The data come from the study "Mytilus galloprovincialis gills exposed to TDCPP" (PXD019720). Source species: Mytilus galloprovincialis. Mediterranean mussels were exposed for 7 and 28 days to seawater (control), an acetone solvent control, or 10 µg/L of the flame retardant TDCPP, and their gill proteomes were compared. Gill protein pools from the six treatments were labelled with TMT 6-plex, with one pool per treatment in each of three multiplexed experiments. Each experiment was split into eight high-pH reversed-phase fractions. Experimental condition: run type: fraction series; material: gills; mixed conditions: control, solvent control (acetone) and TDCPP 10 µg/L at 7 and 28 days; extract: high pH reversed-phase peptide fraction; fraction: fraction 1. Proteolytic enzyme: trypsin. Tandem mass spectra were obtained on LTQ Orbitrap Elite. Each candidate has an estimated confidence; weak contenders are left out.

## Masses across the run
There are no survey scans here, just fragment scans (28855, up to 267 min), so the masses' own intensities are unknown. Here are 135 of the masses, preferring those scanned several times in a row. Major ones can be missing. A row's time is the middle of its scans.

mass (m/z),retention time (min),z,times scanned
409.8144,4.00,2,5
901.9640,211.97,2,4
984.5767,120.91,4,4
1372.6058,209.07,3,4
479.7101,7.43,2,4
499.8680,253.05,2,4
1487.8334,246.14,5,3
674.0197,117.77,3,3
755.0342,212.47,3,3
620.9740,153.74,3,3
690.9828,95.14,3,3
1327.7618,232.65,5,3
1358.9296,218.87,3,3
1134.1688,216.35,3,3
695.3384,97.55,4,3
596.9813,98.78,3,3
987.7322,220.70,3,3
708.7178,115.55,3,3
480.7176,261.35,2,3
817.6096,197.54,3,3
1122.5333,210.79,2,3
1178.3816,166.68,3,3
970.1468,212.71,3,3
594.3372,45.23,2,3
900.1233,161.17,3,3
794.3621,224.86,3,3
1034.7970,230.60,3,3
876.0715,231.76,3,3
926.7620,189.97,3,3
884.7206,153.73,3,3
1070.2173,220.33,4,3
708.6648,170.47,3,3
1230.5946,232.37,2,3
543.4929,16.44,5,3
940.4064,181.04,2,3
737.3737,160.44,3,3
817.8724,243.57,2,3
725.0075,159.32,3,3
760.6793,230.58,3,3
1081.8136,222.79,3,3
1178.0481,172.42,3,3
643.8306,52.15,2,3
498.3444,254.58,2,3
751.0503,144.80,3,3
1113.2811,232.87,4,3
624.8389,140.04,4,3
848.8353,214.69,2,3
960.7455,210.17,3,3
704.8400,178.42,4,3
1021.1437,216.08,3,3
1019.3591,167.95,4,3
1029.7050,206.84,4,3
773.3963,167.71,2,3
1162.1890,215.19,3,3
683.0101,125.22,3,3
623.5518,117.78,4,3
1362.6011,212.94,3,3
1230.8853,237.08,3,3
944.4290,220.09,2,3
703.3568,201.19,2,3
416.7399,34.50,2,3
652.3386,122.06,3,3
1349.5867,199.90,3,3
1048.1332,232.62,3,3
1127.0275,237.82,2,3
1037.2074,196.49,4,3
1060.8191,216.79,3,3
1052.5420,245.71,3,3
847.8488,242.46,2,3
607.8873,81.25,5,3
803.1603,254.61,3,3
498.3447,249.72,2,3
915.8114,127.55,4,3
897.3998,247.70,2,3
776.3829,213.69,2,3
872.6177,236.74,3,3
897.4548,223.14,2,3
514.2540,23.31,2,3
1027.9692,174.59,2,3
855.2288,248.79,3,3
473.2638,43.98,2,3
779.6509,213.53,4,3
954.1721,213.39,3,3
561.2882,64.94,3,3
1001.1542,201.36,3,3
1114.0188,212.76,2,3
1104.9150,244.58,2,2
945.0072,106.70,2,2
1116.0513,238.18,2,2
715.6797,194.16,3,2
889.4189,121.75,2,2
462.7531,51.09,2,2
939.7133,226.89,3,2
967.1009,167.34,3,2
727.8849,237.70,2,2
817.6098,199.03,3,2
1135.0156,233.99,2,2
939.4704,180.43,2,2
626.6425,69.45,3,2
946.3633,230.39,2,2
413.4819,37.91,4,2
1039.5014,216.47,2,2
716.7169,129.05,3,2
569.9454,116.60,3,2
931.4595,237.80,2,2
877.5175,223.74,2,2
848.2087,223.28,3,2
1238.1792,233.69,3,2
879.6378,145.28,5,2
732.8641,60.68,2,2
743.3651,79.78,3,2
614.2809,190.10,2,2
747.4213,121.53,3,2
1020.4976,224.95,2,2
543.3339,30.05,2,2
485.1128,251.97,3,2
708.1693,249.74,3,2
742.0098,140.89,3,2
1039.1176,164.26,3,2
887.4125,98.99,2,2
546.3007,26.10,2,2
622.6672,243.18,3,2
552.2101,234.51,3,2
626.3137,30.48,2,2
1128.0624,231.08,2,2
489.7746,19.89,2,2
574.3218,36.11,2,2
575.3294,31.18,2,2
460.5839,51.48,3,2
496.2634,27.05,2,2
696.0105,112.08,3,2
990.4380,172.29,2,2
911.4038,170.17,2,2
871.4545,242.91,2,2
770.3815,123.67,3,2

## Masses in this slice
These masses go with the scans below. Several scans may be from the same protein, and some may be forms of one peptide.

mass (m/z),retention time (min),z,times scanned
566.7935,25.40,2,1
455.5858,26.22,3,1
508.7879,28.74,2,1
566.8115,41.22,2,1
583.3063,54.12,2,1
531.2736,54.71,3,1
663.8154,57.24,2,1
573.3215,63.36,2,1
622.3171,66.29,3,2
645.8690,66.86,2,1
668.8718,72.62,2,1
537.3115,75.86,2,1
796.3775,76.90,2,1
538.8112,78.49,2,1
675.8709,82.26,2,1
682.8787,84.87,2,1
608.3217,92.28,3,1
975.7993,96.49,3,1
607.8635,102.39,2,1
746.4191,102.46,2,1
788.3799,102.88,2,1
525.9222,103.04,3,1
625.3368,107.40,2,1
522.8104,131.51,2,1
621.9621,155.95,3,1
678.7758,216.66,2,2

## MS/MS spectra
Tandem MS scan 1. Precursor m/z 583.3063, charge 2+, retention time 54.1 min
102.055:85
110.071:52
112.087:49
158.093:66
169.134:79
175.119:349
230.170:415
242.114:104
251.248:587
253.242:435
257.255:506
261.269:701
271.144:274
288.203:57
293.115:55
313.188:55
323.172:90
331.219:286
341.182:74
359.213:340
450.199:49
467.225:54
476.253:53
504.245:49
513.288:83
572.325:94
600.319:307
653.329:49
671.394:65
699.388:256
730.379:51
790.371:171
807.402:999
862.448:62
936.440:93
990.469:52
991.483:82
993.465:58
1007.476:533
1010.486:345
Peptide candidates:
1. (+229.16)-EPGSVYER, probability 99%
Source protein: Solute carrier family 66 member 2 (MGAL_10B059205, A0A8B6E042)
Fragment ions:
y7: 807.402
intact tag: 230.170
y1: 175.119
b1: 359.213
b4: 600.319
a1: 331.219
b5: 699.388
y7-NH3: 790.371
int(PGS): 242.114
a4: 572.325
Imm-E: 102.055
b3: 513.288
int(PGSV): 341.182
y1-NH3: 158.093
a5: 671.394
b6: 862.448
y3: 467.225
int(PGSVY): 504.245
y3-NH3: 450.199
y5: 653.329
Imm-R-NH3: 112.087

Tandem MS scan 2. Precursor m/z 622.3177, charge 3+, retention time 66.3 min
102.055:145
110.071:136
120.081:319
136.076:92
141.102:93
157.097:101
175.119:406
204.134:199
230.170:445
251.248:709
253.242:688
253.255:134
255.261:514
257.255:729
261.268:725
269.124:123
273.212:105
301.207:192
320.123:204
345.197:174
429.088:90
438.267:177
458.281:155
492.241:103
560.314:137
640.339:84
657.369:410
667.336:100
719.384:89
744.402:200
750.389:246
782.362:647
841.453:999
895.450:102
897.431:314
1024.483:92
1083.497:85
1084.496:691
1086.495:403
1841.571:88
Peptide candidates:
1. (+229.16)-AHNDDLEPSPGNTLR, probability 99%
Source protein: DNA-directed RNA polymerase subunit (MGAL_10B044022, A0A8B6E6U3)
Fragment ions:
y8: 841.453
b5: 782.362
intact tag: 230.170
y6: 657.369
y1: 175.119
y7: 744.402
b1: 301.207
b2: 438.267
Imm-E: 102.055
y5: 560.314
Imm-H: 110.071
int(PGN): 269.124
a1: 273.212
b6: 895.450
b4: 667.336
b7: 1024.483
y6-NH3: 640.339

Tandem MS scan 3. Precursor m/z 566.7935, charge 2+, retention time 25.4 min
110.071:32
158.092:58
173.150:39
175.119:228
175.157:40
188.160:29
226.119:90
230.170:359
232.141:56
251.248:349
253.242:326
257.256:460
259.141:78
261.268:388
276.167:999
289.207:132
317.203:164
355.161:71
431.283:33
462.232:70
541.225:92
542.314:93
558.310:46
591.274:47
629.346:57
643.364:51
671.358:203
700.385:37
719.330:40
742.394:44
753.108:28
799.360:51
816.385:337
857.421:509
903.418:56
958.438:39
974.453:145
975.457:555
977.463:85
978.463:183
Peptide candidates:
1. (+229.16)-SPQEADTR, probability 99%
Source protein: Rieske domain-containing protein (MGAL_10B086507, A0A8B6CDT6)
Fragment ions:
y2: 276.167
b6: 857.421
intact tag: 230.170
y7: 816.385
y1: 175.119
b4: 671.358
b1: 317.203
a1: 289.207
b3: 542.314
int(PQEAD): 541.225
int(PQ): 226.119
y2-NH3: 259.141
int(PQE): 355.161
y4: 462.232
y1-NH3: 158.092
a4: 643.364
y7-NH3: 799.360
y5: 591.274
b5: 742.394
y6: 719.330

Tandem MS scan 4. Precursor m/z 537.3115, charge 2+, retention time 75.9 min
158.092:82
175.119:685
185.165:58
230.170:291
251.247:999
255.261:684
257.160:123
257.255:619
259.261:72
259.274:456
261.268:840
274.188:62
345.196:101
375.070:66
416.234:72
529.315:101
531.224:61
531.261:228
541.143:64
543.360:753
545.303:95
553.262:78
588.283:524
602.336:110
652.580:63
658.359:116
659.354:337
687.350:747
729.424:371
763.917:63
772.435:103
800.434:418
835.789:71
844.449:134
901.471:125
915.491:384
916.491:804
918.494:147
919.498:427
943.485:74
Peptide candidates:
1. (+229.16)-DADGVLVR, probability 99%
Source protein: Aminopeptidase (MGAL_10B019629, A0A8B6D196)
Fragment ions:
y5: 543.360
b5: 687.350
y1: 175.119
b4: 588.283
b6: 800.434
y7: 729.424
a5: 659.354
intact tag: 230.170
b3: 531.261
y2-NH3: 257.160
a6: 772.435
b1: 345.196
y1-NH3: 158.092
b2: 416.234
y2: 274.188

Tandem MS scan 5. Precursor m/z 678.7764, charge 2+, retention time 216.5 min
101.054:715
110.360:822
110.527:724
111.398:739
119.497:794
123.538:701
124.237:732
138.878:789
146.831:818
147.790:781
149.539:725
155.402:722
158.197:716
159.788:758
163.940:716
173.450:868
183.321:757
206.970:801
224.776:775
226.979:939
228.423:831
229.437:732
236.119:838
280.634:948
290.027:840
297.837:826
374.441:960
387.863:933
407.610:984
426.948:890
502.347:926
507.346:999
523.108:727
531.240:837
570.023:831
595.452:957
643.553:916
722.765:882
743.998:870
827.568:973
Peptide candidates: unidentified

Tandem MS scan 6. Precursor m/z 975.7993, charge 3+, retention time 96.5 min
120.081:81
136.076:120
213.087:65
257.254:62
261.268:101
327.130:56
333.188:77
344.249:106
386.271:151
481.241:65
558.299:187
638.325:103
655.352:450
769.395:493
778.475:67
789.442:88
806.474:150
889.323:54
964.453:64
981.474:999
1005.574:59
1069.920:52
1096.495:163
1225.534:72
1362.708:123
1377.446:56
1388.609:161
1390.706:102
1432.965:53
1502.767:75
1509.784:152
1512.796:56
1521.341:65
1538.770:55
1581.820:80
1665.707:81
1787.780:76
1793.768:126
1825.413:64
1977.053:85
Peptide candidates:
1. (+229.16)-RPPPEPTQEEFYEDPDNPPQTGR, probability 99%
Source protein: SAM domain-containing protein (MGAL_10B024937, A0A8B6DPV0)
Fragment ions:
y9: 981.474
y7: 769.395
y6: 655.352
y5: 558.299
y10: 1096.495
y12: 1388.609
b1: 386.271
b5: 806.474
y15: 1793.768
Imm-Y: 136.076
y6-NH3: 638.325
b10: 1390.706
b5-NH3: 789.442
Imm-F: 120.081
y3: 333.188
y11: 1225.534
a5: 778.475
int(PPQTG): 481.241
int(DP): 213.087
y9-NH3: 964.453
int(PDN): 327.130

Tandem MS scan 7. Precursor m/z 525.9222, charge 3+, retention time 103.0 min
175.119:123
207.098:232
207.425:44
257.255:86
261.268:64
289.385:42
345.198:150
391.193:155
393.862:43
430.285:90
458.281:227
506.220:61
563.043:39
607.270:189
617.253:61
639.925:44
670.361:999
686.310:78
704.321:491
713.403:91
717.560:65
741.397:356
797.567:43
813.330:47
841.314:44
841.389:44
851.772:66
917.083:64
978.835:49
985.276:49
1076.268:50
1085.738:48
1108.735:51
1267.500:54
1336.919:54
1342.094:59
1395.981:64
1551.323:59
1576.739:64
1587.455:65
Peptide candidates:
1. (+229.16)-DLPDAMPTDSER, probability 99%
Source protein: EF-hand domain-containing protein (MGAL_10B074860, A0A8B6GHU1)
Fragment ions:
b4: 670.361
y6: 704.321
b5: 741.397
b2: 458.281
y5: 607.270
y3: 391.193
b1: 345.198
y1: 175.119
a5: 713.403
a2: 430.285
y6-H2O: 686.310
y4: 506.220

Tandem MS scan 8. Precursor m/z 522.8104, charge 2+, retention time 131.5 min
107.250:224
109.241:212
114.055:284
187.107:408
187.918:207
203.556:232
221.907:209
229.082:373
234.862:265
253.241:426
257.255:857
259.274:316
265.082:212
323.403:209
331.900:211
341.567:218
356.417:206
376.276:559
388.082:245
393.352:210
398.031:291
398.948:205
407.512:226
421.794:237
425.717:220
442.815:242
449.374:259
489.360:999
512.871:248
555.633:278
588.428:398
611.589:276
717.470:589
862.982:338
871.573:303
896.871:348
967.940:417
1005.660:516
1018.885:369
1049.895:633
Peptide candidates:
1. (+42.01)-ADVEVLK(+229.16), probability 99%
Source protein: Uncharacterized protein (MGAL_10B092381A, A0A8B6BGA0)
Fragment ions:
y2: 489.360
y4: 717.470
y1: 376.276
y3: 588.428
b2: 229.082
b1: 114.055

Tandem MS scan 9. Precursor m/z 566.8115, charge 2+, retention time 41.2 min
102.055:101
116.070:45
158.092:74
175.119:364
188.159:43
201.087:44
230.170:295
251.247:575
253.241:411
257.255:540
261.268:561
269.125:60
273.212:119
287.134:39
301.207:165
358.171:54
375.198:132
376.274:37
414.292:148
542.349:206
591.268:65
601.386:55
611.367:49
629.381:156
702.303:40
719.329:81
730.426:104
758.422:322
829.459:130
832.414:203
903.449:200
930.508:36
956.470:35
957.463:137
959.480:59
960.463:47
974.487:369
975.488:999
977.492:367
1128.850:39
Peptide candidates:
1. (+229.16)-ALQSEAER, probability 99%
Source protein: Receptor-interacting serine/threonine-protein kinase 1 (MGAL_10B040088, A0A8B6D6Q9)
Fragment ions:
y1: 175.119
b5: 758.422
intact tag: 230.170
b3: 542.349
y7: 832.414
b1: 301.207
b4: 629.381
b2: 414.292
y3: 375.198
b6: 829.459
a1: 273.212
a5: 730.426
Imm-E: 102.055
y6: 719.329
y1-NH3: 158.092
y5: 591.268
a4: 601.386
y3-NH3: 358.171
b4-H2O: 611.367
y6-NH3: 702.303
y2-NH3: 287.134

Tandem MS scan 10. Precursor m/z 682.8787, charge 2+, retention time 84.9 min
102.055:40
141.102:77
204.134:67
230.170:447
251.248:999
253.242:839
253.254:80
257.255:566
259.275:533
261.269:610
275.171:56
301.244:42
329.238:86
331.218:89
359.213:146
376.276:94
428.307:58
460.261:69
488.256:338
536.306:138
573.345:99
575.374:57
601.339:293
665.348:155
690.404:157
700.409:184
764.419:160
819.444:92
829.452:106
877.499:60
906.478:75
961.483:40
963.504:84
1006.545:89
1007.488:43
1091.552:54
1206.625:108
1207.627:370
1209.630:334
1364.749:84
Peptide candidates:
1. (+229.16)-EEIVEC(+57.02)K(+229.16), probability 99%
Source protein: Zonadhesin (MGAL_10B036615, A0A8B6D481)
Fragment ions:
intact tag: 230.170
b2: 488.256
b3: 601.339
b4: 700.409
y4: 764.419
y3: 665.348
b1: 359.213
y2: 536.306
b5: 829.452
a3: 573.345
y1: 376.276
a1: 331.218
y6: 1006.545
parent: 1364.749
a2: 460.261
y5: 877.499
Imm-E: 102.055

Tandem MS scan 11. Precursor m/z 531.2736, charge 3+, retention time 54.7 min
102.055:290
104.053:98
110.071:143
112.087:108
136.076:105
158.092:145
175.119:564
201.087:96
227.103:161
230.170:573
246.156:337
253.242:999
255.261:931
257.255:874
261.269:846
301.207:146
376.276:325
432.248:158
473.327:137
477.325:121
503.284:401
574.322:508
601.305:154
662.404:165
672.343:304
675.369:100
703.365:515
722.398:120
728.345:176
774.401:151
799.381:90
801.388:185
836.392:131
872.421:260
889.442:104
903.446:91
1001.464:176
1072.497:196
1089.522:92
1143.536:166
Peptide candidates:
1. (+229.16)-AMAAEAEASREAR, probability 99%
Source protein: Band 7 domain-containing protein (MGAL_10B022044, A0A8B6CWV3)
Fragment ions:
intact tag: 230.170
y1: 175.119
b5: 703.365
b4: 574.322
b3: 503.284
y2: 246.156
y6-NH3: 672.343
Imm-E: 102.055
y8-NH3: 872.421
y10-NH3: 1072.497
y7-NH3: 801.388
y9-NH3: 1001.464
y11-NH3: 1143.536
b2: 432.248
y5-NH3: 601.305
b6: 774.401
b1: 301.207
y1-NH3: 158.092
Imm-R-NH3: 112.087
y8: 889.442
a5: 675.369
Imm-M: 104.053
int(AE): 201.087
y10: 1089.522
b7: 903.446

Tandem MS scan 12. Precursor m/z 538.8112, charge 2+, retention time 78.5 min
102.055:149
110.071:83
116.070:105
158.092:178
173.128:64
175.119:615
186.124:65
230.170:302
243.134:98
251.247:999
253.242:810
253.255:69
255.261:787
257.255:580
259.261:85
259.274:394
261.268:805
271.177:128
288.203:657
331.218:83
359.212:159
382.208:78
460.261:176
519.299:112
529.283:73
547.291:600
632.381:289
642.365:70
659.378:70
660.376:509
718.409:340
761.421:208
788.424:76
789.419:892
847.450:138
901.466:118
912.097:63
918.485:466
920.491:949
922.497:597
Peptide candidates:
1. (+229.16)-ETSLELR, probability 90%
Source protein: Meiosis-specific nuclear structural protein 1 (MGAL_10B002829, A0A8B6FQY4)
Fragment ions:
b5: 789.419
y2: 288.203
y1: 175.119
b3: 547.291
b4: 660.376
y6: 718.409
intact tag: 230.170
a4: 632.381
a5: 761.421
y1-NH3: 158.092
b2: 460.261
b1: 359.212
Imm-E: 102.055
y2-NH3: 271.177
a3: 519.299
a1: 331.218
b3-H2O: 529.283
b4-H2O: 642.365

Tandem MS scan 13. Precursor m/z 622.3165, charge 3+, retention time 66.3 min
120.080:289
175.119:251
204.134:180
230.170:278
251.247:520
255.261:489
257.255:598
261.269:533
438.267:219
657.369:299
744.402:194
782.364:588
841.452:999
The same precursor as scan 2 and at about the same time. Shared peaks include scan 2's b2, b5, y1, y6, y7 and y8.
Peptide candidates:
1. (+229.16)-AHNDDLEPSPGNTLR, probability 90%
Source protein: DNA-directed RNA polymerase subunit (MGAL_10B044022, A0A8B6E6U3)
Fragment ions:
y8: 841.452
b5: 782.364
y6: 657.369
intact tag: 230.170
y1: 175.119
b2: 438.267
y7: 744.402

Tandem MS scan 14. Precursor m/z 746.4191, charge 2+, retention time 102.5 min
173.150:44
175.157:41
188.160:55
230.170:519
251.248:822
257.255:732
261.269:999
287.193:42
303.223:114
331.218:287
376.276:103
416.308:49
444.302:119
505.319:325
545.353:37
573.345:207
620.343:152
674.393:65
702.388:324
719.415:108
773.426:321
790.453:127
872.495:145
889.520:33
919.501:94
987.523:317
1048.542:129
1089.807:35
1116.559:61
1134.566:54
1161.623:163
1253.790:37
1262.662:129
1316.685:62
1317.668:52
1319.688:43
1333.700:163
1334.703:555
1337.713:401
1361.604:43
Peptide candidates:
1. (+229.16)-TIEEAVDEK(+229.16), probability 99%
Source protein: Endoplasmic reticulum chaperone BIP (MGAL_10B043700, A0A8B6DZ82)
Fragment ions:
intact tag: 230.170
y2: 505.319
b4: 702.388
b5: 773.426
b7: 987.523
b1: 331.218
b3: 573.345
y8: 1161.623
y3: 620.343
b6: 872.495
y7: 1048.542
y5: 790.453
b2: 444.302
a1: 303.223
y4: 719.415
y1: 376.276
y6: 919.501
a4: 674.393
b8: 1116.559
a2: 416.308
a3: 545.353

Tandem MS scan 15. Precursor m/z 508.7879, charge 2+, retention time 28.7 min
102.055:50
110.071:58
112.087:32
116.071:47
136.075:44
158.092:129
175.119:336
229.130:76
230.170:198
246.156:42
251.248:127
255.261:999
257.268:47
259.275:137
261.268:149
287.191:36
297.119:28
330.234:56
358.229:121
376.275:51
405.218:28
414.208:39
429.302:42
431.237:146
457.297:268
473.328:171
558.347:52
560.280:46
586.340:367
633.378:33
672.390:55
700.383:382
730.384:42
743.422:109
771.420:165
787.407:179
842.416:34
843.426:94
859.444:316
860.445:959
Peptide candidates:
1. (+229.16)-GAVENAAR, probability 99%
Source protein: Uncharacterized protein (MGAL_10B063474, A0A8B6DMY0)
Fragment ions:
b5: 700.383
b4: 586.340
y1: 175.119
b3: 457.297
intact tag: 230.170
b6: 771.420
y4: 431.237
y1-NH3: 158.092
b2: 358.229
a6: 743.422
y2-NH3: 229.130
a2: 330.234
a5: 672.390
a4: 558.347
Imm-E: 102.055
y5: 560.280
y2: 246.156
a3: 429.302
y7: 730.384
y4-NH3: 414.208
b1: 287.191
Imm-R-NH3: 112.087

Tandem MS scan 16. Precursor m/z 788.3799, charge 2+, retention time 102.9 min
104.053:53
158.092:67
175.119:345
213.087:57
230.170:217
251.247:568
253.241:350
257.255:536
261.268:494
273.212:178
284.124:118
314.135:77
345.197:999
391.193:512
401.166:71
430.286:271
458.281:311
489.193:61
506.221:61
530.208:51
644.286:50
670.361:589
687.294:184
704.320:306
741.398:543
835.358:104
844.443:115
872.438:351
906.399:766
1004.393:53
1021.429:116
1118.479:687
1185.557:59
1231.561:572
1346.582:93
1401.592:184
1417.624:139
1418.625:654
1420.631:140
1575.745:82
The same neutral mass as scan 7, at another charge and at about the same time. The peaks in common include that scan's b1, b2, b4, b5, y1, y3, y4 and y6.
Peptide candidates:
1. (+229.16)-DLPDAMPTDSER, probability 99%
Source protein: EF-hand domain-containing protein (MGAL_10B074860, A0A8B6GHU1)
Fragment ions:
b1: 345.197
y8: 906.399
y10: 1118.479
b4: 670.361
y11: 1231.561
b5: 741.398
y3: 391.193
b6: 872.438
y1: 175.119
b2: 458.281
y6: 704.320
a2: 430.286
intact tag: 230.170
y6-NH3: 687.294
int(PDA): 284.124
y9: 1021.429
a6: 844.443
y7: 835.358
parent: 1575.745
int(PTD): 314.135
int(PTDS): 401.166
y1-NH3: 158.092
y4: 506.221
y4-NH3: 489.193
b9: 1185.557
int(PD): 213.087
Imm-M: 104.053
y9-NH3: 1004.393
int(PTDSE): 530.208

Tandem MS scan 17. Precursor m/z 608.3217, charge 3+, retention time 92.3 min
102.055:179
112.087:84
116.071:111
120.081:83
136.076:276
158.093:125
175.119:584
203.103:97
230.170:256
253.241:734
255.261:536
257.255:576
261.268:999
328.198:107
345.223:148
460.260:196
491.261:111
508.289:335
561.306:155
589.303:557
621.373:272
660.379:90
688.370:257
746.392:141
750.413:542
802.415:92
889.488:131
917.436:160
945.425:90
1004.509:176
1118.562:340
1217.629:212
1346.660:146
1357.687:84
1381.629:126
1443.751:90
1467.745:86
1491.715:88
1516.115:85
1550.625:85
Peptide candidates:
1. (+229.16)-TEEVNDREIYGLR, probability 99%
Source protein: DUF4590 domain-containing protein (MGAL_10B080377, A0A8B6GM98)
Fragment ions:
y1: 175.119
b3: 589.303
y6: 750.413
y9-NH3: 1118.562
y4: 508.289
Imm-Y: 136.076
y5: 621.373
b4: 688.370
intact tag: 230.170
y10-NH3: 1217.629
b2: 460.260
Imm-E: 102.055
y8-NH3: 1004.509
b6: 917.436
a3: 561.306
y3: 345.223
y11-NH3: 1346.660
y7-NH3: 889.488
y1-NH3: 158.093
y4-NH3: 491.261
y3-NH3: 328.198
b5: 802.415
a4: 660.379
Imm-R-NH3: 112.087

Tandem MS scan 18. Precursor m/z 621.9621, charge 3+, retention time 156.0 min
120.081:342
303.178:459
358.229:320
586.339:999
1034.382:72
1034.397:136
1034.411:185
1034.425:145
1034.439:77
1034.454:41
Peptide candidates:
1. (+229.16)-QIDPFDDEAWDQR, probability 90%
Source protein: Meiosis-specific nuclear structural protein 1 (MGAL_10B002829, A0A8B6FQY4)
Fragment ions:
b3: 586.339
y2: 303.178
Imm-F: 120.081
b1: 358.229
y8: 1034.411

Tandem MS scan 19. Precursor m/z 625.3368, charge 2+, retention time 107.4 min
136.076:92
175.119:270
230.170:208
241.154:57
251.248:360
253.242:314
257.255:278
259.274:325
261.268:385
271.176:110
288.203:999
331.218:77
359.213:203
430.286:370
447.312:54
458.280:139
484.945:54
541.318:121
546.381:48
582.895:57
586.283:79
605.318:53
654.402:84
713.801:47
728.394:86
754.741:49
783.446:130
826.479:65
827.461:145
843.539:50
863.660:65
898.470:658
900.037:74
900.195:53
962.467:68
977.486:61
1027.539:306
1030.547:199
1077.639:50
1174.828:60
Peptide candidates:
1. (+229.16)-EVM(+15.99)LEDLR, probability 98%
Source protein: EF-hand domain-containing protein (MGAL_10B074860, A0A8B6GHU1)
Fragment ions:
y2: 288.203
b6-CH4SO: 898.470
a2: 430.286
y1: 175.119
intact tag: 230.170
b1: 359.213
y7-CH4SO: 827.461
b2: 458.280
b5-CH4SO: 783.446
b3-CH4SO: 541.318
y2-NH3: 271.176
y6-CH4SO: 728.394
b4-CH4SO: 654.402
a1: 331.218
b6: 962.467
b3: 605.318

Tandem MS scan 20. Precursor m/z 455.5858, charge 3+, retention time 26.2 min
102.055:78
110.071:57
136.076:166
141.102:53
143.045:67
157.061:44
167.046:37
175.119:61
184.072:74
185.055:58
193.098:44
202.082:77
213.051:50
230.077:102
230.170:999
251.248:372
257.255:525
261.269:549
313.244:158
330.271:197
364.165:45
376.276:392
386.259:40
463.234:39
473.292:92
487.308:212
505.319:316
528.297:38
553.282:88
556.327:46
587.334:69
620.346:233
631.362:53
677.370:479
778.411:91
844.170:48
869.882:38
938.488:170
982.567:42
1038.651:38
Peptide candidates:
1. (+229.16)-ATQGTGDEK(+229.16), probability 85%
2. anything else, probability 15%
Source protein: Endonuclease/exonuclease/phosphatase domain-containing protein (MGAL_10B031056, A0A8B6CJ54)
Fragment ions:
intact tag: 230.170
y4: 677.370
y1: 376.276
y2: 505.319
y3: 620.346
y2-H2O: 487.308
y5: 778.411
Imm-E: 102.055
b4: 587.334

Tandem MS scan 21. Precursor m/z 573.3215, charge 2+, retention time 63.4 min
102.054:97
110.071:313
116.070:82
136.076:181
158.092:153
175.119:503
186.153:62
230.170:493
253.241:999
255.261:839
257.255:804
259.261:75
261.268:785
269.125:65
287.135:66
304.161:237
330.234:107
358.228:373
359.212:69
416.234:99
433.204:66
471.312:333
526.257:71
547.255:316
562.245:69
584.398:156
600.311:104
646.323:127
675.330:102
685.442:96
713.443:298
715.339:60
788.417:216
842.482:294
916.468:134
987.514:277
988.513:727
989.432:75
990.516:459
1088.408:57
Peptide candidates:
1. (+229.16)-QIIEEER, probability 99%
Source protein: Meiosis-specific nuclear structural protein 1 (MGAL_10B002829, A0A8B6FQY4)
Fragment ions:
y1: 175.119
intact tag: 230.170
b1: 358.228
b2: 471.312
b4: 713.443
b5: 842.482
y2: 304.161
y6: 788.417
b3: 584.398
y1-NH3: 158.092
a1: 330.234
y5: 675.330
Imm-E: 102.054
a4: 685.442
y4: 562.245
y3: 433.204
y2-NH3: 287.135

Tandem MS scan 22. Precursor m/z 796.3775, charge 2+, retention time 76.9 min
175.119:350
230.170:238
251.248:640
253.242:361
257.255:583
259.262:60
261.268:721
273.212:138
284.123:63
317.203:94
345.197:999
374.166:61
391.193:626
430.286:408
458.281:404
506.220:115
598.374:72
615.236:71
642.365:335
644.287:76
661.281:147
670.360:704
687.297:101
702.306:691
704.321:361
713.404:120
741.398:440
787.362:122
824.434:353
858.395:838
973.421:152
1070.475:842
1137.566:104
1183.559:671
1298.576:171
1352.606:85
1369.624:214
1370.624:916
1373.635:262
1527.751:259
Relative to scan 16, this peptide measures about 16.00 Da heavier. The peaks in common include that scan's b1, b2, b4, b5, y1, y3, y4 and y6.
Peptide candidates:
1. (+229.16)-DLPDAM(+15.99)PTDSER, probability 99%
Source protein: EF-hand domain-containing protein (MGAL_10B074860, A0A8B6GHU1)
Fragment ions:
b1: 345.197
y10-CH4SO: 1070.475
y8-CH4SO: 858.395
b4: 670.360
b9-H2O: 1183.559
y3: 391.193
b5: 741.398
a2: 430.286
b2: 458.281
y6: 704.321
b6-CH4SO: 824.434
y1: 175.119
a4: 642.365
intact tag: 230.170
y9-CH4SO: 973.421
y7-CH4SO: 787.362
a5: 713.404
y4: 506.220
b9-CH4SO: 1137.566
y6-NH3: 687.297
a1: 317.203
int(PDA): 284.123
y3-NH3: 374.166

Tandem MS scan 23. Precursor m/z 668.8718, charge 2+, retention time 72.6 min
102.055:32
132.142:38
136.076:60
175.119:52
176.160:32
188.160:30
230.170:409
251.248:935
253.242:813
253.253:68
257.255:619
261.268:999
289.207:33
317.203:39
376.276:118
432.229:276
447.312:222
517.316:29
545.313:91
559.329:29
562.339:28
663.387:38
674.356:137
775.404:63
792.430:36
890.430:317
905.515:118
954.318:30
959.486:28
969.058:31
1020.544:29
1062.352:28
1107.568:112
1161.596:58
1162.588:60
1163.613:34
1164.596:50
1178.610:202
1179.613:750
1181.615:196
Peptide candidates:
1. (+229.16)-SDLETDAK(+229.16), probability 99%
Source protein: Receptor-interacting serine/threonine-protein kinase 1 (MGAL_10B040088, A0A8B6D6Q9)
Fragment ions:
intact tag: 230.170
b6: 890.430
b2: 432.229
y2: 447.312
b4: 674.356
y6: 905.515
y1: 376.276
b3: 545.313
b5: 775.404
b1: 317.203
y4: 663.387
y5: 792.430
a1: 289.207
Imm-E: 102.055
y7: 1020.544
a3: 517.316
y3: 562.339

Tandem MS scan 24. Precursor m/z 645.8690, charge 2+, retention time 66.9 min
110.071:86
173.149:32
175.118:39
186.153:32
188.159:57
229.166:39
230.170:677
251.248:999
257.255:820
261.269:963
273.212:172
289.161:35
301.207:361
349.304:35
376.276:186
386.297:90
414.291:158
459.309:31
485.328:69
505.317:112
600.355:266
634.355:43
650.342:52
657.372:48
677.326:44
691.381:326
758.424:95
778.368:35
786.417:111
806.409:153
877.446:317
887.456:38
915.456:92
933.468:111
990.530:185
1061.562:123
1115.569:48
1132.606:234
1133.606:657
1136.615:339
Peptide candidates:
1. (+229.16)-AIADGEEK(+229.16), probability 99%
Source protein: a variant or close relative of Dynein heavy chain, axonemal (MGAL_10B063050, A0A8B6DPS1)
Fragment ions:
intact tag: 230.170
b1: 301.207
y4: 691.381
y6: 877.446
b4: 600.355
y1: 376.276
y7: 990.530
a1: 273.212
b2: 414.291
y5: 806.409
y2: 505.317
b6: 786.417
a6: 758.424
b7: 915.456
a2: 386.297
b3: 485.328
b5: 657.372
y3: 634.355

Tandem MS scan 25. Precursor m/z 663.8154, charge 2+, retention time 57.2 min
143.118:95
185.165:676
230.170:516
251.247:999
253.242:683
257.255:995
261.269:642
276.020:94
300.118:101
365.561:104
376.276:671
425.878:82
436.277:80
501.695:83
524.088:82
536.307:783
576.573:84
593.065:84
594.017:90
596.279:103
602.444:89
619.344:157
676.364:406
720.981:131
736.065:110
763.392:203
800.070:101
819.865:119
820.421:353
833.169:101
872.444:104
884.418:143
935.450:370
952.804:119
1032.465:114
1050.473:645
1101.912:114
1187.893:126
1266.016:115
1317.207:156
Peptide candidates: no confident match

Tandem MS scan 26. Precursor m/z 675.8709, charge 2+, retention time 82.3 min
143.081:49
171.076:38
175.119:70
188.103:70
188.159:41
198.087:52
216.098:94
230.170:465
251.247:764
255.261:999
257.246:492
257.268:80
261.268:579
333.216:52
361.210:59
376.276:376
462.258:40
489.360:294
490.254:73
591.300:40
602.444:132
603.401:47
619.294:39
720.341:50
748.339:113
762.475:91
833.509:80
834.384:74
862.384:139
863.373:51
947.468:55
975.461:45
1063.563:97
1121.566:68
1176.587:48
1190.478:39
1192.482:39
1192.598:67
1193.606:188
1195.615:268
Peptide candidates:
1. (+229.16)-MEEENIK(+229.16), probability 99%
Source protein: Meiosis-specific nuclear structural protein 1 (MGAL_10B002829, A0A8B6FQY4)
Fragment ions:
intact tag: 230.170
y1: 376.276
y2: 489.360
b5: 862.384
b4: 748.339
a5: 834.384
b2: 490.254
b1: 361.210
a6: 947.468
a1: 333.216
a4: 720.341
y3: 603.401
b6: 975.461
a2: 462.258
a3: 591.300
b3: 619.294

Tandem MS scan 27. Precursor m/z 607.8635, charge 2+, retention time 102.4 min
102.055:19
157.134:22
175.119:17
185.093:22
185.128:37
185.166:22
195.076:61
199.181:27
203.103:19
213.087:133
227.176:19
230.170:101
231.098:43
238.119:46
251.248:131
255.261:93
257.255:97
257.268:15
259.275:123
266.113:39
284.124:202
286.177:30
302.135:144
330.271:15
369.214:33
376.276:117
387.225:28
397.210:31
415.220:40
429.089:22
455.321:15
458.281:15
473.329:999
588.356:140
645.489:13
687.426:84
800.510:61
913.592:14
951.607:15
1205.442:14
Peptide candidates:
1. ETALLVDPK(+229.16), probability 99%
Source protein: Aminopeptidase (MGAL_10B019629, A0A8B6D196)
Fragment ions:
y2: 473.329
b3-H2O: 284.124
b3: 302.135
y3: 588.356
b2-H2O: 213.087
y1: 376.276
intact tag: 230.170
y4: 687.426
y5: 800.510
b2: 231.098
b4: 415.220
int(AL): 185.128
b4-H2O: 397.210
int(TAL): 286.177
a4: 387.225
int(LL-CO): 199.181
int(AL-CO): 157.134
a2: 203.103
a1: 102.055
int(LL): 227.176
y2-H2O: 455.321
y6: 913.592

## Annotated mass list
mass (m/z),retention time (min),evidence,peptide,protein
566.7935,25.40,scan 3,(+229.16)-SPQEADTR,Rieske domain-containing protein (A0A8B6CDT6)
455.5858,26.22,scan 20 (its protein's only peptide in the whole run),(+229.16)-ATQGTGDEK(+229.16),Endonuclease/exonuclease/phosphatase domain-containing protein (A0A8B6CJ54) (rests on one peptide)
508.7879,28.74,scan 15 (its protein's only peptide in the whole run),(+229.16)-GAVENAAR,Uncharacterized protein (A0A8B6DMY0) (rests on one peptide)
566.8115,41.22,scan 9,(+229.16)-ALQSEAER,Receptor-interacting serine/threonine-protein kinase 1 (A0A8B6D6Q9)
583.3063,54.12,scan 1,(+229.16)-EPGSVYER,Solute carrier family 66 member 2 (A0A8B6E042)
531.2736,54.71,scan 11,(+229.16)-AMAAEAEASREAR,Band 7 domain-containing protein (A0A8B6CWV3)
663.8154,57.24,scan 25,unknown,-
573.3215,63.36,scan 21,(+229.16)-QIIEEER,Meiosis-specific nuclear structural protein 1 (A0A8B6FQY4)
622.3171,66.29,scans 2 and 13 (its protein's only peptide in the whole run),(+229.16)-AHNDDLEPSPGNTLR,DNA-directed RNA polymerase subunit (A0A8B6E6U3) (rests on one peptide)
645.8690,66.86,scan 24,(+229.16)-AIADGEEK(+229.16),"a variant or close relative of Dynein heavy chain, axonemal (A0A8B6DPS1)"
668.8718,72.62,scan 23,(+229.16)-SDLETDAK(+229.16),Receptor-interacting serine/threonine-protein kinase 1 (A0A8B6D6Q9)
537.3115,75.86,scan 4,(+229.16)-DADGVLVR,Aminopeptidase (A0A8B6D196)
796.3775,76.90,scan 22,(+229.16)-DLPDAM(+15.99)PTDSER,EF-hand domain-containing protein (A0A8B6GHU1)
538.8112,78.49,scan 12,(+229.16)-ETSLELR,Meiosis-specific nuclear structural protein 1 (A0A8B6FQY4)
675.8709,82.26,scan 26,(+229.16)-MEEENIK(+229.16),Meiosis-specific nuclear structural protein 1 (A0A8B6FQY4)
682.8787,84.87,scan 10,(+229.16)-EEIVEC(+57.02)K(+229.16),Zonadhesin (A0A8B6D481)
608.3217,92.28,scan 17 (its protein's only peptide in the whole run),(+229.16)-TEEVNDREIYGLR,DUF4590 domain-containing protein (A0A8B6GM98) (rests on one peptide)
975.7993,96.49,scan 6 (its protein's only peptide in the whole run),(+229.16)-RPPPEPTQEEFYEDPDNPPQTGR,SAM domain-containing protein (A0A8B6DPV0) (rests on one peptide)
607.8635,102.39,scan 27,ETALLVDPK(+229.16),Aminopeptidase (A0A8B6D196)
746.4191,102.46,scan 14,(+229.16)-TIEEAVDEK(+229.16),Endoplasmic reticulum chaperone BIP (A0A8B6DZ82)
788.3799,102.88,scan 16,(+229.16)-DLPDAMPTDSER,EF-hand domain-containing protein (A0A8B6GHU1)
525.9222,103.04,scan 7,(+229.16)-DLPDAMPTDSER,EF-hand domain-containing protein (A0A8B6GHU1)
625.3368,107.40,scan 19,(+229.16)-EVM(+15.99)LEDLR,EF-hand domain-containing protein (A0A8B6GHU1)
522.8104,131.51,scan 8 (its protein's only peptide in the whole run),(+42.01)-ADVEVLK(+229.16),Uncharacterized protein (A0A8B6BGA0) (rests on one peptide)
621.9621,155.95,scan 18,(+229.16)-QIDPFDDEAWDQR,Meiosis-specific nuclear structural protein 1 (A0A8B6FQY4)
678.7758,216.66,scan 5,unknown,-

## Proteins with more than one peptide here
- Scans 4 and 27: 2 peptides of Aminopeptidase (MGAL_10B019629, A0A8B6D196). These scans cover residues 287-294 and 355-363 of its 939 residues.
- Scans 7, 16, 19 and 22: 2 peptides of EF-hand domain-containing protein (MGAL_10B074860, A0A8B6GHU1). These scans cover residues 186-197 and 399-406 of its 558 residues.
- Scans 9 and 23: 2 peptides of Receptor-interacting serine/threonine-protein kinase 1 (MGAL_10B040088, A0A8B6D6Q9). These scans cover residues 60-67 and 874-881 of its 1051 residues.
- Scans 12, 18, 21 and 26: 4 peptides of Meiosis-specific nuclear structural protein 1 (MGAL_10B002829, A0A8B6FQY4). These scans cover residues 114-120, 298-304, 477-483 and 524-536 of its 537 residues.